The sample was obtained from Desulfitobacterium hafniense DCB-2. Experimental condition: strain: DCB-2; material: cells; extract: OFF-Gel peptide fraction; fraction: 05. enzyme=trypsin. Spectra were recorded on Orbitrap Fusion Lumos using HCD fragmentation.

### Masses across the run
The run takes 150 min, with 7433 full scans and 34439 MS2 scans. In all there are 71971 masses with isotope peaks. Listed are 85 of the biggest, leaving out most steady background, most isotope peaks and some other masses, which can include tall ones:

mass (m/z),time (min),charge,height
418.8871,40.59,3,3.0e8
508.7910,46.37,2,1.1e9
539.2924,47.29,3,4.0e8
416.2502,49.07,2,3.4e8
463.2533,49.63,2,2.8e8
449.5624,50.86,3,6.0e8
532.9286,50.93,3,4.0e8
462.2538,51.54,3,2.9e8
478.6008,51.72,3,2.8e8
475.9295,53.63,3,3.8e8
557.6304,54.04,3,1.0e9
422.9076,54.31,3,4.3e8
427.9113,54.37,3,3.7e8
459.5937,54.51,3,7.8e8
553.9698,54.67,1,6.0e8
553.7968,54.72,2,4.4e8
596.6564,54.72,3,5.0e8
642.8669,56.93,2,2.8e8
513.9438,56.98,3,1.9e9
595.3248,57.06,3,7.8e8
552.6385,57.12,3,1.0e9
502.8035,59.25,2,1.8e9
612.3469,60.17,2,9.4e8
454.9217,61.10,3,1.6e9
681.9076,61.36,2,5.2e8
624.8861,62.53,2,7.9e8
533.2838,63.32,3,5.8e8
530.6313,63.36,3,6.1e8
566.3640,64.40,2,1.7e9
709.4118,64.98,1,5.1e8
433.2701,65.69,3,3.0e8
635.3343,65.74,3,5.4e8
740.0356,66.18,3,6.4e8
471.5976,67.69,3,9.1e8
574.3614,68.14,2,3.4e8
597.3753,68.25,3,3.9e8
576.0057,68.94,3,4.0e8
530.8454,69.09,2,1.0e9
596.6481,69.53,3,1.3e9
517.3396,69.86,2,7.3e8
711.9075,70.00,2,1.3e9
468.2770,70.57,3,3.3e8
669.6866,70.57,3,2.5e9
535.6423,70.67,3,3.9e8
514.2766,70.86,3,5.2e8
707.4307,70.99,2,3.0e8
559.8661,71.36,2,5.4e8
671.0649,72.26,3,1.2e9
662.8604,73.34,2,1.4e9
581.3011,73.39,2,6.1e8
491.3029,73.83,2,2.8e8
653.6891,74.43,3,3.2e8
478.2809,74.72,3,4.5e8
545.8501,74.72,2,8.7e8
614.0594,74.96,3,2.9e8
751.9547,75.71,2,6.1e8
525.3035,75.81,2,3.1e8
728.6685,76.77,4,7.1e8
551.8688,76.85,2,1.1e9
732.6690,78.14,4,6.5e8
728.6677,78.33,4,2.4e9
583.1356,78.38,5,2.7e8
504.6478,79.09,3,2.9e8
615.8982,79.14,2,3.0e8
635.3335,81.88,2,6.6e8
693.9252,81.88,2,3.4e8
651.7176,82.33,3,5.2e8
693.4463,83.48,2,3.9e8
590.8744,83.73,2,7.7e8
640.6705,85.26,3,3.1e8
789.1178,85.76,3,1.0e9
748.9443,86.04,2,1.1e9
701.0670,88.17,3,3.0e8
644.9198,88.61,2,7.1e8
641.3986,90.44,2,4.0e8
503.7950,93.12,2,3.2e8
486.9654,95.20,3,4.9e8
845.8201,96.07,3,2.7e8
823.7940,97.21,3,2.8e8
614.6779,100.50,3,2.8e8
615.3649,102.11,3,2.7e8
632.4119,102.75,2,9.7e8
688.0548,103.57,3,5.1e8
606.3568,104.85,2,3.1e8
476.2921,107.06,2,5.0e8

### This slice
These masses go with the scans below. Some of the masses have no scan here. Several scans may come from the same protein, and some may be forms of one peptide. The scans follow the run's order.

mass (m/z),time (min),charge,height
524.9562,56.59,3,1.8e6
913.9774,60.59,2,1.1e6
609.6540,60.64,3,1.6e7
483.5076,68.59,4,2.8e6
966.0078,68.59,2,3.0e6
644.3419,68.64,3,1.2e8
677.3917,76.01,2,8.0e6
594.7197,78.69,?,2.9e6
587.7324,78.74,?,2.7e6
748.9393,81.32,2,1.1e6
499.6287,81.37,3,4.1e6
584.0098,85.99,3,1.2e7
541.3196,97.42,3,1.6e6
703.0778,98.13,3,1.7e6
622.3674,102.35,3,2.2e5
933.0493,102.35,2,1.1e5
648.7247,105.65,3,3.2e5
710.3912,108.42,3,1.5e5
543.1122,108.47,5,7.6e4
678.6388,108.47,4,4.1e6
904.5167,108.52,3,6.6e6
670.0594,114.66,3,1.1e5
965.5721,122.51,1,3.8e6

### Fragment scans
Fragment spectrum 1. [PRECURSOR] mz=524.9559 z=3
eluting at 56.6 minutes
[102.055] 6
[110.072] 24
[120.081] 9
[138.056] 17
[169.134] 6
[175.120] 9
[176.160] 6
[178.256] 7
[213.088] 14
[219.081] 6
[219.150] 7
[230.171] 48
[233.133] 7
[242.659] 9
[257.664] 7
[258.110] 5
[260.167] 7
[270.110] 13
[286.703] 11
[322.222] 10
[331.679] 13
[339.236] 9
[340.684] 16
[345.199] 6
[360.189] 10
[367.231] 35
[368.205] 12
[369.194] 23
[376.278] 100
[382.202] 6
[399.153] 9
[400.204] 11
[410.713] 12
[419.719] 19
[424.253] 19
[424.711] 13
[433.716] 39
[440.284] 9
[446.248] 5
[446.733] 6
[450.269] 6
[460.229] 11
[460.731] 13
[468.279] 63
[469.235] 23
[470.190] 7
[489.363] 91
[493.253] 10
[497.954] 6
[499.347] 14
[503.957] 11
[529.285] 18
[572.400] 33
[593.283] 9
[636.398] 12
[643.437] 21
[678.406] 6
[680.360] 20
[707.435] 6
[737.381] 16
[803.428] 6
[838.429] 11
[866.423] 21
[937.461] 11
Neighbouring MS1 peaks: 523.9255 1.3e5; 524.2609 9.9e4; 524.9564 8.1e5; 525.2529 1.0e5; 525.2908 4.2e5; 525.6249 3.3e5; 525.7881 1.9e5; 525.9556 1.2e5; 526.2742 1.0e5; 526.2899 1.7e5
Candidate peptides:
- [TMT6plex]-HTPDGQ[Deamidated]AM[Oxidation]LK[TMT6plex] - 99%
Protein: GMP synthase [glutamine-hydrolyzing] (guaA, B8FNW7)
Peak identities: 376.278 = y1, 489.363 = y2, 636.398 = y3, 707.435 = y4, 367.231 = b1, 468.279 = b2, 680.360 = b4, 340.684 = b4²⁺, 737.381 = b5, 369.194 = b5²⁺, 866.423 = b6, 433.716 = b6²⁺, 937.461 = b7, 469.235 = b7²⁺, 572.400 = y3-CH4SO, 643.437 = y4-CH4SO, 450.269 = b2-H2O, 331.679 = b4-H2O²⁺, 360.189 = b5-H2O²⁺, 424.711 = b6-H2O²⁺, 460.229 = b7-H2O²⁺, 339.236 = a1, 440.284 = a2, 838.429 = a6, 213.088 = internal PD, 219.081 = internal AM[Oxidation], 258.110 = internal GQ[Deamidated]A, 270.110 = internal PDG, 399.153 = internal PDGQ[Deamidated], 470.190 = internal PDGQ[Deamidated]A, 110.072 = H immonium, 230.171 = whole tag

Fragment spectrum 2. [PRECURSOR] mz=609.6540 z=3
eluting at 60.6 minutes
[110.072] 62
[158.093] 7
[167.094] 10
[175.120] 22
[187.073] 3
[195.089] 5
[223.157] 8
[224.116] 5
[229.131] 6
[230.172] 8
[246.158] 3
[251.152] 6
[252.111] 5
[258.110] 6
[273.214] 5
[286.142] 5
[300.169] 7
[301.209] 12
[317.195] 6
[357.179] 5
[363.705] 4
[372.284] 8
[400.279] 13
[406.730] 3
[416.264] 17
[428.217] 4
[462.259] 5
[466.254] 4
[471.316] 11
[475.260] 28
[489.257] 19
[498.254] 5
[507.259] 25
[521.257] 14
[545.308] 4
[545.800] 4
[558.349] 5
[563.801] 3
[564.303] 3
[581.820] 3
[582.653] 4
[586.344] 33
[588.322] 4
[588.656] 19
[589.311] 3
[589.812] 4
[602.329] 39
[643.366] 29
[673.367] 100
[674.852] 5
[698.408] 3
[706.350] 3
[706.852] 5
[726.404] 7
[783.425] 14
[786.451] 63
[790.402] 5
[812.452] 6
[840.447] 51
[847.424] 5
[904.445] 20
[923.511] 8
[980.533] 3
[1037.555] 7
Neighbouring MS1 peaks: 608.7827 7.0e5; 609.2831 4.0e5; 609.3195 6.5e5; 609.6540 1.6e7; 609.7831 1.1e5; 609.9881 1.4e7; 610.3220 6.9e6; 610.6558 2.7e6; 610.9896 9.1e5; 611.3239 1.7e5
Candidate peptides:
- [TMT6plex]-AVADGM[Oxidation]GGHLAGEVAAR - 99%
Protein: Protein serine/threonine phosphatase (Dhaf_3847, B8FS75)
Peak identities: 175.120 = y1, 246.158 = y2, 317.195 = y3, 416.264 = y4, 545.308 = y5, 602.329 = y6, 673.367 = y7, 786.451 = y8, 923.511 = y9, 462.259 = y9²⁺, 980.533 = y10, 1037.555 = y11, 301.209 = b1, 400.279 = b2, 471.316 = b3, 586.344 = b4, 643.366 = b5, 790.402 = b6, 847.424 = b7, 904.445 = b8, 521.257 = b9²⁺, 706.350 = b13²⁺, 158.093 = y1-NH3, 229.131 = y2-NH3, 300.169 = y3-NH3, 726.404 = b6-CH4SO, 783.425 = b7-CH4SO, 840.447 = b8-CH4SO, 273.214 = a1, 372.284 = a2, 558.349 = a4, 588.322 = parent-CH4SO³⁺, 167.094 = internal GH-CO, 187.073 = internal AD, 195.089 = internal GH, 223.157 = internal HL-CO, 251.152 = internal HL, 252.111 = internal GGH, 258.110 = internal AGE, 286.142 = internal VAD, 357.179 = internal AGEV, 110.072 = H immonium, 230.172 = whole tag, 706.852 = b13²⁺ isotope

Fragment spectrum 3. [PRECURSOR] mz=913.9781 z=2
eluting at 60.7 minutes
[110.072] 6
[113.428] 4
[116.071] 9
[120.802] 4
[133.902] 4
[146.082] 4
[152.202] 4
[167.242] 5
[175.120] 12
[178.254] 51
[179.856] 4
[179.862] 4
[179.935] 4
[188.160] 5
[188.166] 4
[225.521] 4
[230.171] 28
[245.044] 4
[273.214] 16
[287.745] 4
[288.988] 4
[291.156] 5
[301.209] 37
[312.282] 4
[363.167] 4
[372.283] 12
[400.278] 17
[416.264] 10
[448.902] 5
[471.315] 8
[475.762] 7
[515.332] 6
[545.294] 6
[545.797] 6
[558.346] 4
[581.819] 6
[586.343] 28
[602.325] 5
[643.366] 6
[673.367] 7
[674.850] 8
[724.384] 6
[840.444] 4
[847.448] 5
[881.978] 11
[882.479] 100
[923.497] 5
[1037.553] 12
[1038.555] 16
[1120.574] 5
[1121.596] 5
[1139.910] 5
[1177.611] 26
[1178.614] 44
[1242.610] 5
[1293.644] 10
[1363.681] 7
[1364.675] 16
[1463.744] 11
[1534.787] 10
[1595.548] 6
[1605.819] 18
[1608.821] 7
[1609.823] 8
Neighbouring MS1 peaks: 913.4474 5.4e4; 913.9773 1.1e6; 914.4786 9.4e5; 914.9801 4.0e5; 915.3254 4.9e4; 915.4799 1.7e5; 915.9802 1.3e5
Same neutral mass as scan 2, in a different charge state and at about the same time. The peaks in common include scan 2's b3, b4, b5, y1, y4, y6, y7 and y11.
Candidate peptides:
- [TMT6plex]-AVADGM[Oxidation]GGHLAGEVAAR - 99%
Protein: Protein serine/threonine phosphatase (Dhaf_3847, B8FS75)
Peak identities: 175.120 = y1, 416.264 = y4, 602.325 = y6, 673.367 = y7, 1037.553 = y11, 301.209 = b1, 400.278 = b2, 471.315 = b3, 586.343 = b4, 643.366 = b5, 1177.611 = y13-CH4SO, 1363.681 = y15-CH4SO, 840.444 = b8-CH4SO, 273.214 = a1, 372.283 = a2, 558.346 = a4, 881.978 = parent-CH4SO²⁺, 110.072 = H immonium, 230.171 = whole tag

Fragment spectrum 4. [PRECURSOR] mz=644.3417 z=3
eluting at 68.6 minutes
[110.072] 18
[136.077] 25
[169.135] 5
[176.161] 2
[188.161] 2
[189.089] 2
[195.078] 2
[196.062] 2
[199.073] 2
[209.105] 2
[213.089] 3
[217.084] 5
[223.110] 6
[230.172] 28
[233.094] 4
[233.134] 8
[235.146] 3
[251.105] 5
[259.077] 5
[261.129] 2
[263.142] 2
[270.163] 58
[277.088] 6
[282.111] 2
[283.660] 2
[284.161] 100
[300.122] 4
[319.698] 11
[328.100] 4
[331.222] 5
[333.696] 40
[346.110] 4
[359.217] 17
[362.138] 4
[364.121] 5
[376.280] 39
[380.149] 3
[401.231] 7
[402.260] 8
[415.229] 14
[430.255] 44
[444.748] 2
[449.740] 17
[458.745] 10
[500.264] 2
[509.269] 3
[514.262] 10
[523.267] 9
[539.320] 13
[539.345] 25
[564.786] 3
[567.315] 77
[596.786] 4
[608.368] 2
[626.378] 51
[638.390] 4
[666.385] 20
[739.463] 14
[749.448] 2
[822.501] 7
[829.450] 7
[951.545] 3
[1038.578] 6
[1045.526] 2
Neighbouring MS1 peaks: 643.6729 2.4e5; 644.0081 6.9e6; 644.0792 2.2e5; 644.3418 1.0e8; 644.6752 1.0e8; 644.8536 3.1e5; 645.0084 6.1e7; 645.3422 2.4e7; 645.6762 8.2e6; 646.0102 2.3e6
Candidate peptides:
- [TMT6plex]-EAHVYSEM[Oxidation]ISYK[TMT6plex] - 99%
Protein: GMP synthase [glutamine-hydrolyzing] (guaA, B8FNW7)
Peak identities: 376.280 = y1, 539.345 = y2, 626.378 = y3, 739.463 = y4, 359.217 = b1, 430.255 = b2, 567.315 = b3, 284.161 = b3²⁺, 666.385 = b4, 333.696 = b4²⁺, 829.450 = b5, 415.229 = b5²⁺, 458.745 = b6²⁺, 1045.526 = b7, 523.267 = b7²⁺, 596.786 = b8²⁺, 608.368 = y3-H2O, 822.501 = y5-CH4SO, 951.545 = y6-CH4SO, 1038.578 = y7-CH4SO, 449.740 = b6-H2O²⁺, 514.262 = b7-H2O²⁺, 331.222 = a1, 402.260 = a2, 539.320 = a3, 638.390 = a4, 189.089 = internal SE-CO, 199.073 = internal SE-H2O, 209.105 = internal AH, 217.084 = internal SE, 223.110 = internal YS-CO, 233.094 = internal YS-H2O, 233.134 = internal M[Oxidation]I-CO, 235.146 = internal VY-CO, 251.105 = internal YS, 259.077 = internal EM[Oxidation]-H2O, 261.129 = internal M[Oxidation]I, 263.142 = internal VY, 277.088 = internal EM[Oxidation], 346.110 = internal SEM[Oxidation]-H2O, 362.138 = internal YSE-H2O, 364.121 = internal SEM[Oxidation], 380.149 = internal YSE, 110.072 = H immonium, 136.077 = Y immonium, 230.172 = whole tag

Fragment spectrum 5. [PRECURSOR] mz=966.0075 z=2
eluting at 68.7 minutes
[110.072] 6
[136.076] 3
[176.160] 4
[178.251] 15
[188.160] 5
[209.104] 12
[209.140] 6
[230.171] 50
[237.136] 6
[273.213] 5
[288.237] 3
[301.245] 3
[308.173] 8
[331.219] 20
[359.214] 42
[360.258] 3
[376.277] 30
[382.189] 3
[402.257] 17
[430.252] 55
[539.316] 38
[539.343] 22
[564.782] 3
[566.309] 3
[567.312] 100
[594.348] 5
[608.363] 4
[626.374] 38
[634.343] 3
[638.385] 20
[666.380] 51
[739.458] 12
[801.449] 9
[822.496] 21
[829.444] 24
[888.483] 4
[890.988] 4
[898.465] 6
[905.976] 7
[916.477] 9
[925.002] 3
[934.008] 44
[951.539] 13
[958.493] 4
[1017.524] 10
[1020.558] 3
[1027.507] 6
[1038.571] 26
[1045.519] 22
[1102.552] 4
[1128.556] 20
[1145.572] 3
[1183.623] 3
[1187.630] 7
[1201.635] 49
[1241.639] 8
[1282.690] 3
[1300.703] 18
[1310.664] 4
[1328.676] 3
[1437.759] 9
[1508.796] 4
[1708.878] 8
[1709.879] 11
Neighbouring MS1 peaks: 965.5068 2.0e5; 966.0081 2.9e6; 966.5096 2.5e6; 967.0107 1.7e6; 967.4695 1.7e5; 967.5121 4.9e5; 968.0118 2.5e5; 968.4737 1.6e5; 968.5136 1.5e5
The same neutral mass as scan 4, in a different charge state and at about the same time. The peaks in common include scan 4's b3, b4, b5, b7, y1, y2, y3 and y4.
Candidate peptides:
- [TMT6plex]-EAHVYSEM[Oxidation]ISYK[TMT6plex] - 99%
Protein: GMP synthase [glutamine-hydrolyzing] (guaA, B8FNW7)
Peak identities: 376.277 = y1, 539.343 = y2, 626.374 = y3, 739.458 = y4, 359.214 = b1, 430.252 = b2, 567.312 = b3, 666.380 = b4, 829.444 = b5, 916.477 = b6, 1045.519 = b7, 608.363 = y3-H2O, 822.496 = y5-CH4SO, 951.539 = y6-CH4SO, 1038.571 = y7-CH4SO, 1201.635 = y8-CH4SO, 1300.703 = y9-CH4SO, 1437.759 = y10-CH4SO, 1508.796 = y11-CH4SO, 898.465 = b6-H2O, 1027.507 = b7-H2O, 1128.556 = b8-CH4SO, 1241.639 = b9-CH4SO, 1328.676 = b10-CH4SO, 331.219 = a1, 402.257 = a2, 539.316 = a3, 638.385 = a4, 801.449 = a5, 888.483 = a6, 1017.524 = a7, 934.008 = parent-CH4SO²⁺, 209.104 = internal AH, 209.140 = internal HV-CO, 237.136 = internal HV, 308.173 = internal AHV, 110.072 = H immonium, 136.076 = Y immonium, 230.171 = whole tag

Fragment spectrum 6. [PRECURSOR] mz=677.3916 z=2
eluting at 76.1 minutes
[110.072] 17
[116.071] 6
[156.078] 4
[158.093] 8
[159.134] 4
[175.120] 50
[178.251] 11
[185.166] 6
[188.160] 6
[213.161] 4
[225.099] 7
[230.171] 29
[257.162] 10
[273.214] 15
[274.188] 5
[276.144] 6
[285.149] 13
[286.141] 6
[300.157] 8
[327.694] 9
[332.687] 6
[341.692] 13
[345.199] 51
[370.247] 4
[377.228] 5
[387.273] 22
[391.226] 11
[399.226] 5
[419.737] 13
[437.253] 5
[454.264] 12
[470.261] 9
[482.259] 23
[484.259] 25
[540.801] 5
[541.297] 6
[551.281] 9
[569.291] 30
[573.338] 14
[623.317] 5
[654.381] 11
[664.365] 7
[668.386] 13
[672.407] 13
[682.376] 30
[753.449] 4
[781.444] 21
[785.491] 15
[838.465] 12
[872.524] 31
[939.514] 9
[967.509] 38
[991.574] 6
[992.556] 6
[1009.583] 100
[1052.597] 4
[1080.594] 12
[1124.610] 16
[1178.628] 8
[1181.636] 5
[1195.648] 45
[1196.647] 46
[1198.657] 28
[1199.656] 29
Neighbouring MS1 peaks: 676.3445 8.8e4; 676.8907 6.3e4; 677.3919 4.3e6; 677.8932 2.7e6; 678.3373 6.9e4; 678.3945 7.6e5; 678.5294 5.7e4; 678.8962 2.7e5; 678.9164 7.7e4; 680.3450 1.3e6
Candidate peptides:
- [TMT6plex]-DHSLVGELVR - 99%
Protein: Protein serine/threonine phosphatase (Dhaf_3847, B8FS75)
Peak identities: 175.120 = y1, 274.188 = y2, 387.273 = y3, 573.338 = y5, 672.407 = y6, 785.491 = y7, 872.524 = y8, 1009.583 = y9, 345.199 = b1, 482.259 = b2, 569.291 = b3, 682.376 = b4, 781.444 = b5, 391.226 = b5²⁺, 838.465 = b6, 419.737 = b6²⁺, 967.509 = b7, 484.259 = b7²⁺, 1080.594 = b8, 540.801 = b8²⁺, 158.093 = y1-NH3, 257.162 = y2-NH3, 370.247 = y3-NH3, 991.574 = y9-H2O, 992.556 = y9-NH3, 551.281 = b3-H2O, 664.365 = b4-H2O, 454.264 = a2, 541.297 = a3, 654.381 = a4, 753.449 = a5, 939.514 = a7, 1052.597 = a8, 668.386 = parent-H2O²⁺, 185.166 = internal LV-CO, 213.161 = internal LV, 225.099 = internal HS, 286.141 = internal VGE, 300.157 = internal GEL, 399.226 = internal LVGE, 437.253 = internal HSLV, 110.072 = H immonium, 230.171 = whole tag

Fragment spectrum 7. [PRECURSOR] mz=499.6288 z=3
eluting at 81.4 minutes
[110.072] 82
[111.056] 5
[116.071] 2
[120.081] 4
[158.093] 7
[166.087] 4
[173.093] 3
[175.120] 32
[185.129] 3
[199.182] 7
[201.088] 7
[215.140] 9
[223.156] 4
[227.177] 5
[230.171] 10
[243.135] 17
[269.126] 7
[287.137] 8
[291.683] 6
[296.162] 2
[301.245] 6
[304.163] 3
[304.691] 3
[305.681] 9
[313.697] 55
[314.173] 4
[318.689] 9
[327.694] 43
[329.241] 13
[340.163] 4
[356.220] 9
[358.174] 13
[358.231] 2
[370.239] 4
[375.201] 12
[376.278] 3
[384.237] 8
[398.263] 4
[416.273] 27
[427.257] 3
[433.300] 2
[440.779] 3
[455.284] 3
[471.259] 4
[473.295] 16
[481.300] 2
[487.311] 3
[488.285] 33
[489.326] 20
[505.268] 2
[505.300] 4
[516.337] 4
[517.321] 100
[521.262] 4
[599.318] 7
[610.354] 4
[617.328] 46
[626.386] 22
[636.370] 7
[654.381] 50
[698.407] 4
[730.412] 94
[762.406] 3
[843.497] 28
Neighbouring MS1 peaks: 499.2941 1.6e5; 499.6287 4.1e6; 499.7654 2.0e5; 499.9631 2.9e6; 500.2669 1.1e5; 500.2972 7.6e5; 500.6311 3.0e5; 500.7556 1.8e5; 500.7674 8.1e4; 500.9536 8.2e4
Candidate peptides:
- [TMT6plex]-VSTHILEIAER - 99%
Protein: ABC transporter related (Dhaf_2557, B8FV75)
Peak identities: 175.120 = y1, 304.163 = y2, 375.201 = y3, 488.285 = y4, 617.328 = y5, 730.412 = y6, 843.497 = y7, 329.241 = b1, 416.273 = b2, 517.321 = b3, 654.381 = b4, 327.694 = b4²⁺, 384.237 = b5²⁺, 440.779 = b6²⁺, 505.300 = b7²⁺, 158.093 = y1-NH3, 287.137 = y2-NH3, 358.174 = y3-NH3, 471.259 = y4-NH3, 599.318 = y5-H2O, 398.263 = b2-H2O, 636.370 = b4-H2O, 318.689 = b4-H2O²⁺, 301.245 = a1, 489.326 = a3, 626.386 = a4, 173.093 = internal AE-CO, 185.129 = internal IA, 199.182 = internal IL-CO, 201.088 = internal AE, 215.140 = internal LE-CO, 227.177 = internal IL, 243.135 = internal LE, 296.162 = internal EIA-H2O, 314.173 = internal EIA, 356.220 = internal ILE, 427.257 = internal LEIA, 110.072 = H immonium, 230.171 = whole tag

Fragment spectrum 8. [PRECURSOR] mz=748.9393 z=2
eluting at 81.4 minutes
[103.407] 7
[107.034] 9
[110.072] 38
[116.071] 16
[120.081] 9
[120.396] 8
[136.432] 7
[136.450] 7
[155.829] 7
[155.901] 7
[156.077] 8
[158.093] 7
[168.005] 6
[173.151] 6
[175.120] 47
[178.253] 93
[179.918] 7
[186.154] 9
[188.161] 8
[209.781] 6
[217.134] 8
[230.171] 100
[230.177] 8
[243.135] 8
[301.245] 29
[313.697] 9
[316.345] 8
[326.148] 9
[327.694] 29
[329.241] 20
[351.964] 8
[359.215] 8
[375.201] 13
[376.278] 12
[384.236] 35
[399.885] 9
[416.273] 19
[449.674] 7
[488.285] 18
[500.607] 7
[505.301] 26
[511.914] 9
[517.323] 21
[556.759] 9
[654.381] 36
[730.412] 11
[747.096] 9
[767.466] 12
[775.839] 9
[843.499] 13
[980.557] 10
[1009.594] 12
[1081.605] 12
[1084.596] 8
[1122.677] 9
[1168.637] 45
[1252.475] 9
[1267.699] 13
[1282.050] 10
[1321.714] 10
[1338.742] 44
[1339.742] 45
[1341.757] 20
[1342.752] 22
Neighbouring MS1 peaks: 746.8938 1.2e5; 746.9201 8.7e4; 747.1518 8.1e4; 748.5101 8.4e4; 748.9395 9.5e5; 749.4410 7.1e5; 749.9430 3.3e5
The same neutral mass as scan 7, in a different charge state and at about the same time. The peaks in common include scan 7's b4, b5²⁺, b7²⁺, y1, y3, y4, y6 and y7.
Candidate peptides:
- [TMT6plex]-VSTHILEIAER - 99%
Protein: ABC transporter related (Dhaf_2557, B8FV75)
Peak identities: 175.120 = y1, 375.201 = y3, 488.285 = y4, 730.412 = y6, 843.499 = y7, 980.557 = y8, 1081.605 = y9, 1168.637 = y10, 329.241 = b1, 416.273 = b2, 517.323 = b3, 654.381 = b4, 767.466 = b5, 384.236 = b5²⁺, 1009.594 = b7, 505.301 = b7²⁺, 1122.677 = b8, 158.093 = y1-NH3, 301.245 = a1, 326.148 = internal STH, 110.072 = H immonium, 230.171 = whole tag

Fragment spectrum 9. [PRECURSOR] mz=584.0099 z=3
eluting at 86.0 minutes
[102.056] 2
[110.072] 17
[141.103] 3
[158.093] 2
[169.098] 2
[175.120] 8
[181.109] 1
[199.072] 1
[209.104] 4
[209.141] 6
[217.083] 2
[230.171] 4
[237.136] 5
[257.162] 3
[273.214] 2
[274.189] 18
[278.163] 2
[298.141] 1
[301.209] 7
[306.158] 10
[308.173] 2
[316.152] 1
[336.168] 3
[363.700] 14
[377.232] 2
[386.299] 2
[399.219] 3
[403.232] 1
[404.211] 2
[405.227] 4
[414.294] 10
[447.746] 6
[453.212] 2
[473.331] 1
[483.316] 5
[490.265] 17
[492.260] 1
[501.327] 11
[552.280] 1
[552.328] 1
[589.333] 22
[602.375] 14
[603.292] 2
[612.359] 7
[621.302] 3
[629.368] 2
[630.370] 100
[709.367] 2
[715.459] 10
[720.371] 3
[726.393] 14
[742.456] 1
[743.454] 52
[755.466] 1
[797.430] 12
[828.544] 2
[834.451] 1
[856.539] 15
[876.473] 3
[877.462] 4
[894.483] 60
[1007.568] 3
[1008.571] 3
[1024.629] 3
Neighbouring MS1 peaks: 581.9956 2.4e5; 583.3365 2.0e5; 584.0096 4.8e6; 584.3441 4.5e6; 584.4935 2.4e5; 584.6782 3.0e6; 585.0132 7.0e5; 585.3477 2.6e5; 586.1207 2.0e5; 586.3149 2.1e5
Candidate peptides:
- [TMT6plex]-AISEIIPAHVSEVR - 99%
Protein: Helicase domain protein (Dhaf_0637, B8FV56)
Peak identities: 175.120 = y1, 274.189 = y2, 403.232 = y3, 490.265 = y4, 589.333 = y5, 726.393 = y6, 363.700 = y6²⁺, 797.430 = y7, 399.219 = y7²⁺, 894.483 = y8, 447.746 = y8²⁺, 1007.568 = y9, 301.209 = b1, 414.294 = b2, 501.327 = b3, 630.370 = b4, 743.454 = b5, 856.539 = b6, 1024.629 = b8, 158.093 = y1-NH3, 257.162 = y2-NH3, 709.367 = y6-NH3, 876.473 = y8-H2O, 877.462 = y8-NH3, 483.316 = b3-H2O, 612.359 = b4-H2O, 273.214 = a1, 386.299 = a2, 473.331 = a3, 602.375 = a4, 715.459 = a5, 828.544 = a6, 141.103 = internal PA-CO, 169.098 = internal PA, 181.109 = internal AH-CO, 199.072 = internal SE-H2O, 209.104 = internal AH, 209.141 = internal HV-CO, 217.083 = internal SE, 237.136 = internal HV, 298.141 = internal VSE-H2O, 306.158 = internal PAH, 308.173 = internal AHV, 316.152 = internal VSE, 405.227 = internal PAHV, 453.212 = internal HVSE, 492.260 = internal PAHVS, 621.302 = internal PAHVSE, 102.056 = E immonium, 110.072 = H immonium, 230.171 = whole tag, 1008.571 = y9 isotope

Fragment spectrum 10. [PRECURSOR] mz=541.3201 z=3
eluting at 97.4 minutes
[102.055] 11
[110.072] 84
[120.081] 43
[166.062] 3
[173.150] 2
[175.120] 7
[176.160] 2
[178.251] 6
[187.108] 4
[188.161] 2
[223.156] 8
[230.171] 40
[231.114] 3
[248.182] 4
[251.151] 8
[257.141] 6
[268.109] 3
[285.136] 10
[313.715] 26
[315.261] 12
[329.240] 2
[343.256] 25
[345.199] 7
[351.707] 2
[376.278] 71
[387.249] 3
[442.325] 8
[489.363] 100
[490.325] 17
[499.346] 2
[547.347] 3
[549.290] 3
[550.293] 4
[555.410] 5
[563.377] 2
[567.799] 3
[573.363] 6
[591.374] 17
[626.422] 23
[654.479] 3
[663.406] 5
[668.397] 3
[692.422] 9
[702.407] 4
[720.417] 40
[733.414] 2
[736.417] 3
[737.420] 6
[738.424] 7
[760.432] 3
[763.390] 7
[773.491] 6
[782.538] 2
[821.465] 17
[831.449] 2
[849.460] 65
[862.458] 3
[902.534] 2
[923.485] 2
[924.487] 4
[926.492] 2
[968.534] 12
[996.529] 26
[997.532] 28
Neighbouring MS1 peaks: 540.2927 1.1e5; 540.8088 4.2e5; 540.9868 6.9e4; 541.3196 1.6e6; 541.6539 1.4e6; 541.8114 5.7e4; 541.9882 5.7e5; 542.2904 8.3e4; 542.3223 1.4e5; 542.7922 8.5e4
Candidate peptides:
- [TMT6plex]-IFTEQ[Deamidated]FHLK[TMT6plex] - 99%
Protein: GMP synthase [glutamine-hydrolyzing] (guaA, B8FNW7)
Peak identities: 376.278 = y1, 489.363 = y2, 626.422 = y3, 313.715 = y3²⁺, 773.491 = y4, 387.249 = y4²⁺, 902.534 = y5, 343.256 = b1, 490.325 = b2, 591.374 = b3, 720.417 = b4, 849.460 = b5, 996.529 = b6, 573.363 = b3-H2O, 702.407 = b4-H2O, 831.449 = b5-H2O, 315.261 = a1, 563.377 = a3, 692.422 = a4, 821.465 = a5, 968.534 = a6, 223.156 = internal HL-CO, 251.151 = internal HL, 257.141 = internal FH-CO, 285.136 = internal FH, 102.055 = E immonium, 110.072 = H immonium, 120.081 = F immonium, 230.171 = whole tag, 997.532 = b6 isotope

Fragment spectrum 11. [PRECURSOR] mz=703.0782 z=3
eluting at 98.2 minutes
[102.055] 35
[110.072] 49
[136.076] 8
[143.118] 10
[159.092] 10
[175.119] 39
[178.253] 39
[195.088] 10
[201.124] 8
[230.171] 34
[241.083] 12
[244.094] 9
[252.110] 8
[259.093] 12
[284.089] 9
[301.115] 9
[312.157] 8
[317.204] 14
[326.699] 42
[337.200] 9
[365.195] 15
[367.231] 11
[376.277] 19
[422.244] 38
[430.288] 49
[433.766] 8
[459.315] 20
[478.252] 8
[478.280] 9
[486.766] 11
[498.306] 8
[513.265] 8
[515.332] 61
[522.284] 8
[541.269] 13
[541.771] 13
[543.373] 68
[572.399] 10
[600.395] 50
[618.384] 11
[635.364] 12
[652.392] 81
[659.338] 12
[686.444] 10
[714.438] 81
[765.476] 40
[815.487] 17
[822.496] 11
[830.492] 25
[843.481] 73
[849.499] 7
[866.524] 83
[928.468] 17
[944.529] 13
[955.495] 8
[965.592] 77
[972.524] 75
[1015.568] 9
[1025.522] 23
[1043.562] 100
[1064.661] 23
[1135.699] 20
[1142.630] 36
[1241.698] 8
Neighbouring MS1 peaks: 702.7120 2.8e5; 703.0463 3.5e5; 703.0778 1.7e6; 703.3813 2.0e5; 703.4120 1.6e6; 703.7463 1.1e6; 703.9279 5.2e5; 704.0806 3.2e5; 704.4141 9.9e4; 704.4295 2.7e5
Candidate peptides:
- [TMT6plex]-SLLGNEEAVVTIHGGLLR - 99%
Protein: Helicase domain protein (Dhaf_0637, B8FV56)
Peak identities: 175.119 = y1, 515.332 = y5, 652.392 = y6, 326.699 = y6²⁺, 765.476 = y7, 866.524 = y8, 433.766 = y8²⁺, 965.592 = y9, 1064.661 = y10, 1135.699 = y11, 522.284 = y15³⁺, 317.204 = b1, 430.288 = b2, 543.373 = b3, 600.395 = b4, 714.438 = b5, 843.481 = b6, 972.524 = b7, 1043.562 = b8, 1142.630 = b9, 1241.698 = b10, 498.306 = y5-NH3, 635.364 = y6-NH3, 849.499 = y8-NH3, 955.495 = b7-NH3, 572.399 = a4, 686.444 = a5, 815.487 = a6, 944.529 = a7, 1015.568 = a8, 195.088 = internal HG, 201.124 = internal VT, 241.083 = internal EE-H2O, 244.094 = internal NE, 252.110 = internal HGG, 259.093 = internal EE, 301.115 = internal GNE, 365.195 = internal IHGG, 102.055 = E immonium, 110.072 = H immonium, 230.171 = whole tag

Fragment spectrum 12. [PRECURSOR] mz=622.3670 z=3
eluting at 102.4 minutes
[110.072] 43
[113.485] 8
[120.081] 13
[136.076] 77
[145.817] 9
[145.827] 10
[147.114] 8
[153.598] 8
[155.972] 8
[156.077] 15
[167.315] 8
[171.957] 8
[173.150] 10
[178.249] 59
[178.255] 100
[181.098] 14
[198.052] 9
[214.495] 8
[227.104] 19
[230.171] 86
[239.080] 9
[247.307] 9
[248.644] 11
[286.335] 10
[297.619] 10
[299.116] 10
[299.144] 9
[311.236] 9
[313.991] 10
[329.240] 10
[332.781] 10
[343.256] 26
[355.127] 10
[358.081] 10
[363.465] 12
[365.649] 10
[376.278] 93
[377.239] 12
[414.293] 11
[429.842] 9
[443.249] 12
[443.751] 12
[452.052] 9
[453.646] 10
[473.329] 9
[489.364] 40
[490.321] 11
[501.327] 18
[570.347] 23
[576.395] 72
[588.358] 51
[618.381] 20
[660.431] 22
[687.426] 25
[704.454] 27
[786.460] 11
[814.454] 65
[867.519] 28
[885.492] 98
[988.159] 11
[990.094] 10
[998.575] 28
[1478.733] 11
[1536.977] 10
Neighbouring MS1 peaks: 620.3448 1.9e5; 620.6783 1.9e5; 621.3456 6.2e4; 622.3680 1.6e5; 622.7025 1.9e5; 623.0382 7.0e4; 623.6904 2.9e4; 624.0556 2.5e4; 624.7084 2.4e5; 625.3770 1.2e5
Candidate peptides:
- [TMT6plex]-LASSPEAIYQSLK[TMT6plex] - 99%
Protein: Helicase domain protein (Dhaf_0637, B8FV56)
Peak identities: 376.278 = y1, 489.364 = y2, 576.395 = y3, 704.454 = y4, 867.519 = y5, 343.256 = b1, 414.293 = b2, 501.327 = b3, 588.358 = b4, 814.454 = b6, 885.492 = b7, 998.575 = b8, 687.426 = y4-NH3, 570.347 = b4-H2O, 473.329 = a3, 786.460 = a6, 227.104 = internal PE, 136.076 = Y immonium, 230.171 = whole tag

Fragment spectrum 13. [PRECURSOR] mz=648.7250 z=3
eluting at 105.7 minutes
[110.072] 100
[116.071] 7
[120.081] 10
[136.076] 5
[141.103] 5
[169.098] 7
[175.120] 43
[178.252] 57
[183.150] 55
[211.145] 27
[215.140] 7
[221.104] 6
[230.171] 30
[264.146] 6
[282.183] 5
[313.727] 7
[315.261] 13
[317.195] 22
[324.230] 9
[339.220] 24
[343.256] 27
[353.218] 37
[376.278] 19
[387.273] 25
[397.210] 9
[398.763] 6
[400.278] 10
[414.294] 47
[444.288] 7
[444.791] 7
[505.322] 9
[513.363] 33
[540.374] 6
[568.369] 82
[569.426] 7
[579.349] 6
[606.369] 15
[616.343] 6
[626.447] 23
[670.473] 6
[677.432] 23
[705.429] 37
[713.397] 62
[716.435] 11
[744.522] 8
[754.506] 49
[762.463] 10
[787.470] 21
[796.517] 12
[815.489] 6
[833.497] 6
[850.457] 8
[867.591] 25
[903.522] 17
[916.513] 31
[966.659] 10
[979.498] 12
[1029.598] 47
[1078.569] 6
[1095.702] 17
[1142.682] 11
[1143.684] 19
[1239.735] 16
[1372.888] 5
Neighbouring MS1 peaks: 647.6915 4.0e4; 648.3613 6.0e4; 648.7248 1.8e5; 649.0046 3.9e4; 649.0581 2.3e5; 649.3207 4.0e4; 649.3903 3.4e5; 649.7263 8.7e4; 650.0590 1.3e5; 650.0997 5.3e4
Candidate peptides:
- [TMT6plex]-IAPGHPLLEATIDLVR - 99%
Protein: Helicase domain protein (Dhaf_0637, B8FV56)
Peak identities: 175.120 = y1, 387.273 = y3, 716.435 = y6, 787.470 = y7, 916.513 = y8, 1029.598 = y9, 1142.682 = y10, 1239.735 = y11, 343.256 = b1, 414.294 = b2, 568.369 = b4, 705.429 = b5, 353.218 = b5²⁺, 579.349 = b9²⁺, 315.261 = a1, 540.374 = a4, 677.432 = a5, 141.103 = internal AP-CO, 169.098 = internal AP, 183.150 = internal PL-CO, 211.145 = internal PL, 215.140 = internal TI, 324.230 = internal PLL, 110.072 = H immonium, 230.171 = whole tag

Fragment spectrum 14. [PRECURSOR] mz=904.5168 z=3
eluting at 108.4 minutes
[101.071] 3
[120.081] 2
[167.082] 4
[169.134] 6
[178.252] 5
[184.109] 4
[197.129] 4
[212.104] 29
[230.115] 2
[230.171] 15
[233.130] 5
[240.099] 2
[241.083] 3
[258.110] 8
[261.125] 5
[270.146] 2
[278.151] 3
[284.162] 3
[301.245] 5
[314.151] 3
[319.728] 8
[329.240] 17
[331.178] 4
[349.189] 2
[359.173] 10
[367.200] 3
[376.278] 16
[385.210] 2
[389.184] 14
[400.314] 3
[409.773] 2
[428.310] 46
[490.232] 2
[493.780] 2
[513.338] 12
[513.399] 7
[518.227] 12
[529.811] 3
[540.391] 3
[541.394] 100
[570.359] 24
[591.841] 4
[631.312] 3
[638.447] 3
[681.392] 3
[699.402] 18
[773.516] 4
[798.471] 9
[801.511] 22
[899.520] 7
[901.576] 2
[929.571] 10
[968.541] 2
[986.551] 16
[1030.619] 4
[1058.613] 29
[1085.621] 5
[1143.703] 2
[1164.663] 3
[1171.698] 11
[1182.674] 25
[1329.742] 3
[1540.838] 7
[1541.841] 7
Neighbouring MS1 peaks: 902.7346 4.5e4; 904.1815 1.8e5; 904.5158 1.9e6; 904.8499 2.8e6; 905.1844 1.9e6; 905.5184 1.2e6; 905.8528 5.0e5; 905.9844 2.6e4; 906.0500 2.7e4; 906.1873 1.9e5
Candidate peptides:
- [TMT6plex]-VVIPYQEIPNFPVSTVEGHK[TMT6plex] - 99%
Protein: Purine nucleoside phosphorylase (Dhaf_3448, B8FPN4)
Peak identities: 376.278 = y1, 513.338 = y2, 570.359 = y3, 699.402 = y4, 798.471 = y5, 899.520 = y6, 986.551 = y7, 493.780 = y7²⁺, 1085.621 = y8, 1182.674 = y9, 591.841 = y9²⁺, 1329.742 = y10, 1540.838 = y12, 329.240 = b1, 428.310 = b2, 541.394 = b3, 638.447 = b4, 801.511 = b5, 929.571 = b6, 1058.613 = b7, 1171.698 = b8, 681.392 = y4-H2O, 968.541 = y7-H2O, 1164.663 = y9-H2O, 301.245 = a1, 400.314 = a2, 513.399 = a3, 773.516 = a5, 901.576 = a6, 1030.619 = a7, 1143.703 = a8, 169.134 = internal PV-CO, 184.109 = internal PN-CO, 197.129 = internal PV, 212.104 = internal PN, 230.115 = internal QE-CO, 233.130 = internal PY-CO, 240.099 = internal QE-H2O, 258.110 = internal QE, 261.125 = internal PY, 284.162 = internal PVS, 359.173 = internal PNF, 385.210 = internal PVST, 389.184 = internal PYQ, 518.227 = internal PYQE, 631.312 = internal PYQEI, 101.071 = Q immonium, 120.081 = F immonium, 230.171 = whole tag, 1541.841 = y12 isotope

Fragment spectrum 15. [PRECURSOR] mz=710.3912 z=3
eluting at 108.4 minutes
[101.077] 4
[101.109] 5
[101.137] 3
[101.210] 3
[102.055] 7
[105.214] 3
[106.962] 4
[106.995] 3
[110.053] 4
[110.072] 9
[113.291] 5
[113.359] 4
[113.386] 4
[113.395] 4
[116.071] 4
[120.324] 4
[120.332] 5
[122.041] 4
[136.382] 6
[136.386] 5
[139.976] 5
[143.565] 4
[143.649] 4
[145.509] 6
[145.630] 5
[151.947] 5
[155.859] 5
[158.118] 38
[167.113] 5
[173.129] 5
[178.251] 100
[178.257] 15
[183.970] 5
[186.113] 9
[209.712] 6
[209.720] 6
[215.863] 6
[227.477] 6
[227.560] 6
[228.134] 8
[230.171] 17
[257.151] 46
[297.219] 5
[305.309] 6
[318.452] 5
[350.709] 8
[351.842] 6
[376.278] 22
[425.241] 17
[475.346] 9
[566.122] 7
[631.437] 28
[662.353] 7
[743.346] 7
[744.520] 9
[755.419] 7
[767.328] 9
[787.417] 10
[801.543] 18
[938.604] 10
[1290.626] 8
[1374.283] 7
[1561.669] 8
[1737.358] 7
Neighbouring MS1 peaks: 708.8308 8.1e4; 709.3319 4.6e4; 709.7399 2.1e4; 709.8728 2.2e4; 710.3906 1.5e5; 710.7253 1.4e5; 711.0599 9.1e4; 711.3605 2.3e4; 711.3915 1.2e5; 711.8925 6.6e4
Candidate peptides: no reliable match

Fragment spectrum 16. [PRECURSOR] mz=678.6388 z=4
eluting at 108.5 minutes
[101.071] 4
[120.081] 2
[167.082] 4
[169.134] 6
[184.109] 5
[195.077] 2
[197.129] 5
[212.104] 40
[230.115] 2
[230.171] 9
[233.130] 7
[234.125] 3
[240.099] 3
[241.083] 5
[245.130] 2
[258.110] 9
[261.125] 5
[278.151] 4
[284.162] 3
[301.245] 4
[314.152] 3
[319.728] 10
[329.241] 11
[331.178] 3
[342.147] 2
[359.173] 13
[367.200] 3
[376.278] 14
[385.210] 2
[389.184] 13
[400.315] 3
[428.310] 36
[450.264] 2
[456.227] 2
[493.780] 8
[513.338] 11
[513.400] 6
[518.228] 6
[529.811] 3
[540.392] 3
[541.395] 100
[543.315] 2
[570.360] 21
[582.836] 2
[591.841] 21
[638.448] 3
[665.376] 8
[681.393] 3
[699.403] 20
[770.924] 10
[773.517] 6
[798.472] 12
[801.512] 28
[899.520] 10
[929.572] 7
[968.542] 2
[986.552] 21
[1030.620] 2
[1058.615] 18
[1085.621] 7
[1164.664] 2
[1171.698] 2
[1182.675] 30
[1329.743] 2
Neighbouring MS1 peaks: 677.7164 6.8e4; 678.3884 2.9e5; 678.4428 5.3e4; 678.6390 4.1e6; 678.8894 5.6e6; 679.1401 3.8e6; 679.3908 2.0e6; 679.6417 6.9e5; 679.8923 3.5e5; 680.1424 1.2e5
Same neutral mass as scan 14, in a different charge state and at about the same time. The peaks in common include that scan's y5, y6, y7, y7²⁺, y8, y9, y9²⁺ and y10.
Candidate peptides:
- [TMT6plex]-VVIPYQEIPNFPVSTVEGHK[TMT6plex] - 99%
Protein: Purine nucleoside phosphorylase (Dhaf_3448, B8FPN4)
Peak identities: 376.278 = y1, 513.338 = y2, 570.360 = y3, 699.403 = y4, 798.472 = y5, 899.520 = y6, 450.264 = y6²⁺, 986.552 = y7, 493.780 = y7²⁺, 1085.621 = y8, 543.315 = y8²⁺, 1182.675 = y9, 591.841 = y9²⁺, 1329.743 = y10, 665.376 = y10²⁺, 770.924 = y12²⁺, 329.241 = b1, 428.310 = b2, 541.395 = b3, 638.448 = b4, 801.512 = b5, 929.572 = b6, 1058.615 = b7, 1171.698 = b8, 681.393 = y4-H2O, 968.542 = y7-H2O, 1164.664 = y9-H2O, 582.836 = y9-H2O²⁺, 301.245 = a1, 400.315 = a2, 513.400 = a3, 773.517 = a5, 1030.620 = a7, 169.134 = internal PV-CO, 184.109 = internal PN-CO, 197.129 = internal PV, 212.104 = internal PN, 230.115 = internal QE-CO, 233.130 = internal PY-CO, 240.099 = internal QE-H2O, 245.130 = internal FP, 258.110 = internal QE, 261.125 = internal PY, 284.162 = internal PVS, 359.173 = internal PNF, 385.210 = internal PVST, 389.184 = internal PYQ, 456.227 = internal PNFP, 518.228 = internal PYQE, 101.071 = Q immonium, 120.081 = F immonium, 230.171 = whole tag

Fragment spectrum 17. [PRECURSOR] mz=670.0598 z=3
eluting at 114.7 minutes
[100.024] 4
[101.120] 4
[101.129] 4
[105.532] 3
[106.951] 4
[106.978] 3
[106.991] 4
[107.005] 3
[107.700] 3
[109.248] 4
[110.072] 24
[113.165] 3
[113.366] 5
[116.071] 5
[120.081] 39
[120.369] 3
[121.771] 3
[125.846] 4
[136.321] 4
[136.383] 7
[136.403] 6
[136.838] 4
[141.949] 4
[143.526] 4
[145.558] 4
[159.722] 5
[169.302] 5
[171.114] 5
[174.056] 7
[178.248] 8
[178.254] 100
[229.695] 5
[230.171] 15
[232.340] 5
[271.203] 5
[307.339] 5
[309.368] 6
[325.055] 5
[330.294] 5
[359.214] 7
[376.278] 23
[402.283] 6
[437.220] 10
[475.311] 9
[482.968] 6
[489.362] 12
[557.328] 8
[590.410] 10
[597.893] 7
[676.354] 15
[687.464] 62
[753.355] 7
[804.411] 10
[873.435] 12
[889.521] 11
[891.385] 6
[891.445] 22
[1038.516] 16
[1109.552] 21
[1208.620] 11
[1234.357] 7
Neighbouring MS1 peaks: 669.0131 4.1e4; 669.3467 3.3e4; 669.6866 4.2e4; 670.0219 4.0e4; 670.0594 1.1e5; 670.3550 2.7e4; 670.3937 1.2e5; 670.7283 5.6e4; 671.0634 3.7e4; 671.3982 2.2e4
Candidate peptides:
- [TMT6plex]-EVW[Dioxidation]QSFAVLPTIK[TMT6plex] - 90%
Protein: GMP synthase [glutamine-hydrolyzing] (guaA, B8FNW7)
Peak identities: 376.278 = y1, 489.362 = y2, 590.410 = y3, 687.464 = y4, 359.214 = b1, 676.354 = b3, 804.411 = b4, 891.445 = b5, 1038.516 = b6, 1109.552 = b7, 1208.620 = b8, 873.435 = b5-H2O, 171.114 = internal AV, 120.081 = F immonium, 230.171 = whole tag

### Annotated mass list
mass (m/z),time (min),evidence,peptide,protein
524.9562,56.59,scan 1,[TMT6plex]-HTPDGQ[Deamidated]AM[Oxidation]LK[TMT6plex],guaA
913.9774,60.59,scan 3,[TMT6plex]-AVADGM[Oxidation]GGHLAGEVAAR,Protein serine/threonine phosphatase (B8FS75)
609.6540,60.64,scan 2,[TMT6plex]-AVADGM[Oxidation]GGHLAGEVAAR,Protein serine/threonine phosphatase (B8FS75)
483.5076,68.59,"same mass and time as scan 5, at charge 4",[TMT6plex]-EAHVYSEM[Oxidation]ISYK[TMT6plex],guaA
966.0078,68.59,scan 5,[TMT6plex]-EAHVYSEM[Oxidation]ISYK[TMT6plex],guaA
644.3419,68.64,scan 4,[TMT6plex]-EAHVYSEM[Oxidation]ISYK[TMT6plex],guaA
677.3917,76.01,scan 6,[TMT6plex]-DHSLVGELVR,Protein serine/threonine phosphatase (B8FS75)
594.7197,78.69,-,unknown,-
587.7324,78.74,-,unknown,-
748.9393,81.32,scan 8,[TMT6plex]-VSTHILEIAER,ABC transporter related (B8FV75)
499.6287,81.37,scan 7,[TMT6plex]-VSTHILEIAER,ABC transporter related (B8FV75)
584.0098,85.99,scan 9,[TMT6plex]-AISEIIPAHVSEVR,Helicase domain protein (B8FV56)
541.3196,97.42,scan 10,[TMT6plex]-IFTEQ[Deamidated]FHLK[TMT6plex],guaA
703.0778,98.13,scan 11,[TMT6plex]-SLLGNEEAVVTIHGGLLR,Helicase domain protein (B8FV56)
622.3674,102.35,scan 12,[TMT6plex]-LASSPEAIYQSLK[TMT6plex],Helicase domain protein (B8FV56)
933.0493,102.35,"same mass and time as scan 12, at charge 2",[TMT6plex]-LASSPEAIYQSLK[TMT6plex],Helicase domain protein (B8FV56)
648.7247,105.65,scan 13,[TMT6plex]-IAPGHPLLEATIDLVR,Helicase domain protein (B8FV56)
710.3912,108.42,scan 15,unknown,-
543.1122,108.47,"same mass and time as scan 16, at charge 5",[TMT6plex]-VVIPYQEIPNFPVSTVEGHK[TMT6plex],Purine nucleoside phosphorylase (B8FPN4)
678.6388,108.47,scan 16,[TMT6plex]-VVIPYQEIPNFPVSTVEGHK[TMT6plex],Purine nucleoside phosphorylase (B8FPN4)
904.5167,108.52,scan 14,[TMT6plex]-VVIPYQEIPNFPVSTVEGHK[TMT6plex],Purine nucleoside phosphorylase (B8FPN4)
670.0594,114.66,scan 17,[TMT6plex]-EVW[Dioxidation]QSFAVLPTIK[TMT6plex],guaA
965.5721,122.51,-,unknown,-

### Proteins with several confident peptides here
- Scans 1, 4, 5, 10 and 17: 4 peptides of GMP synthase [glutamine-hydrolyzing] (guaA, B8FNW7). These scans cover residues 25-36, 174-183, 264-272 and 428-440 of its 510 residues.
- Scans 2, 3 and 6: 2 peptides of Protein serine/threonine phosphatase (Dhaf_3847, B8FS75). These scans cover residues 30-46 and 133-142 of its 239 residues.
- Scans 9, 11, 12 and 13: 4 peptides of Helicase domain protein (Dhaf_0637, B8FV56). These scans cover residues 380-392, 520-537, 792-807 and 913-926 of its 1168 residues.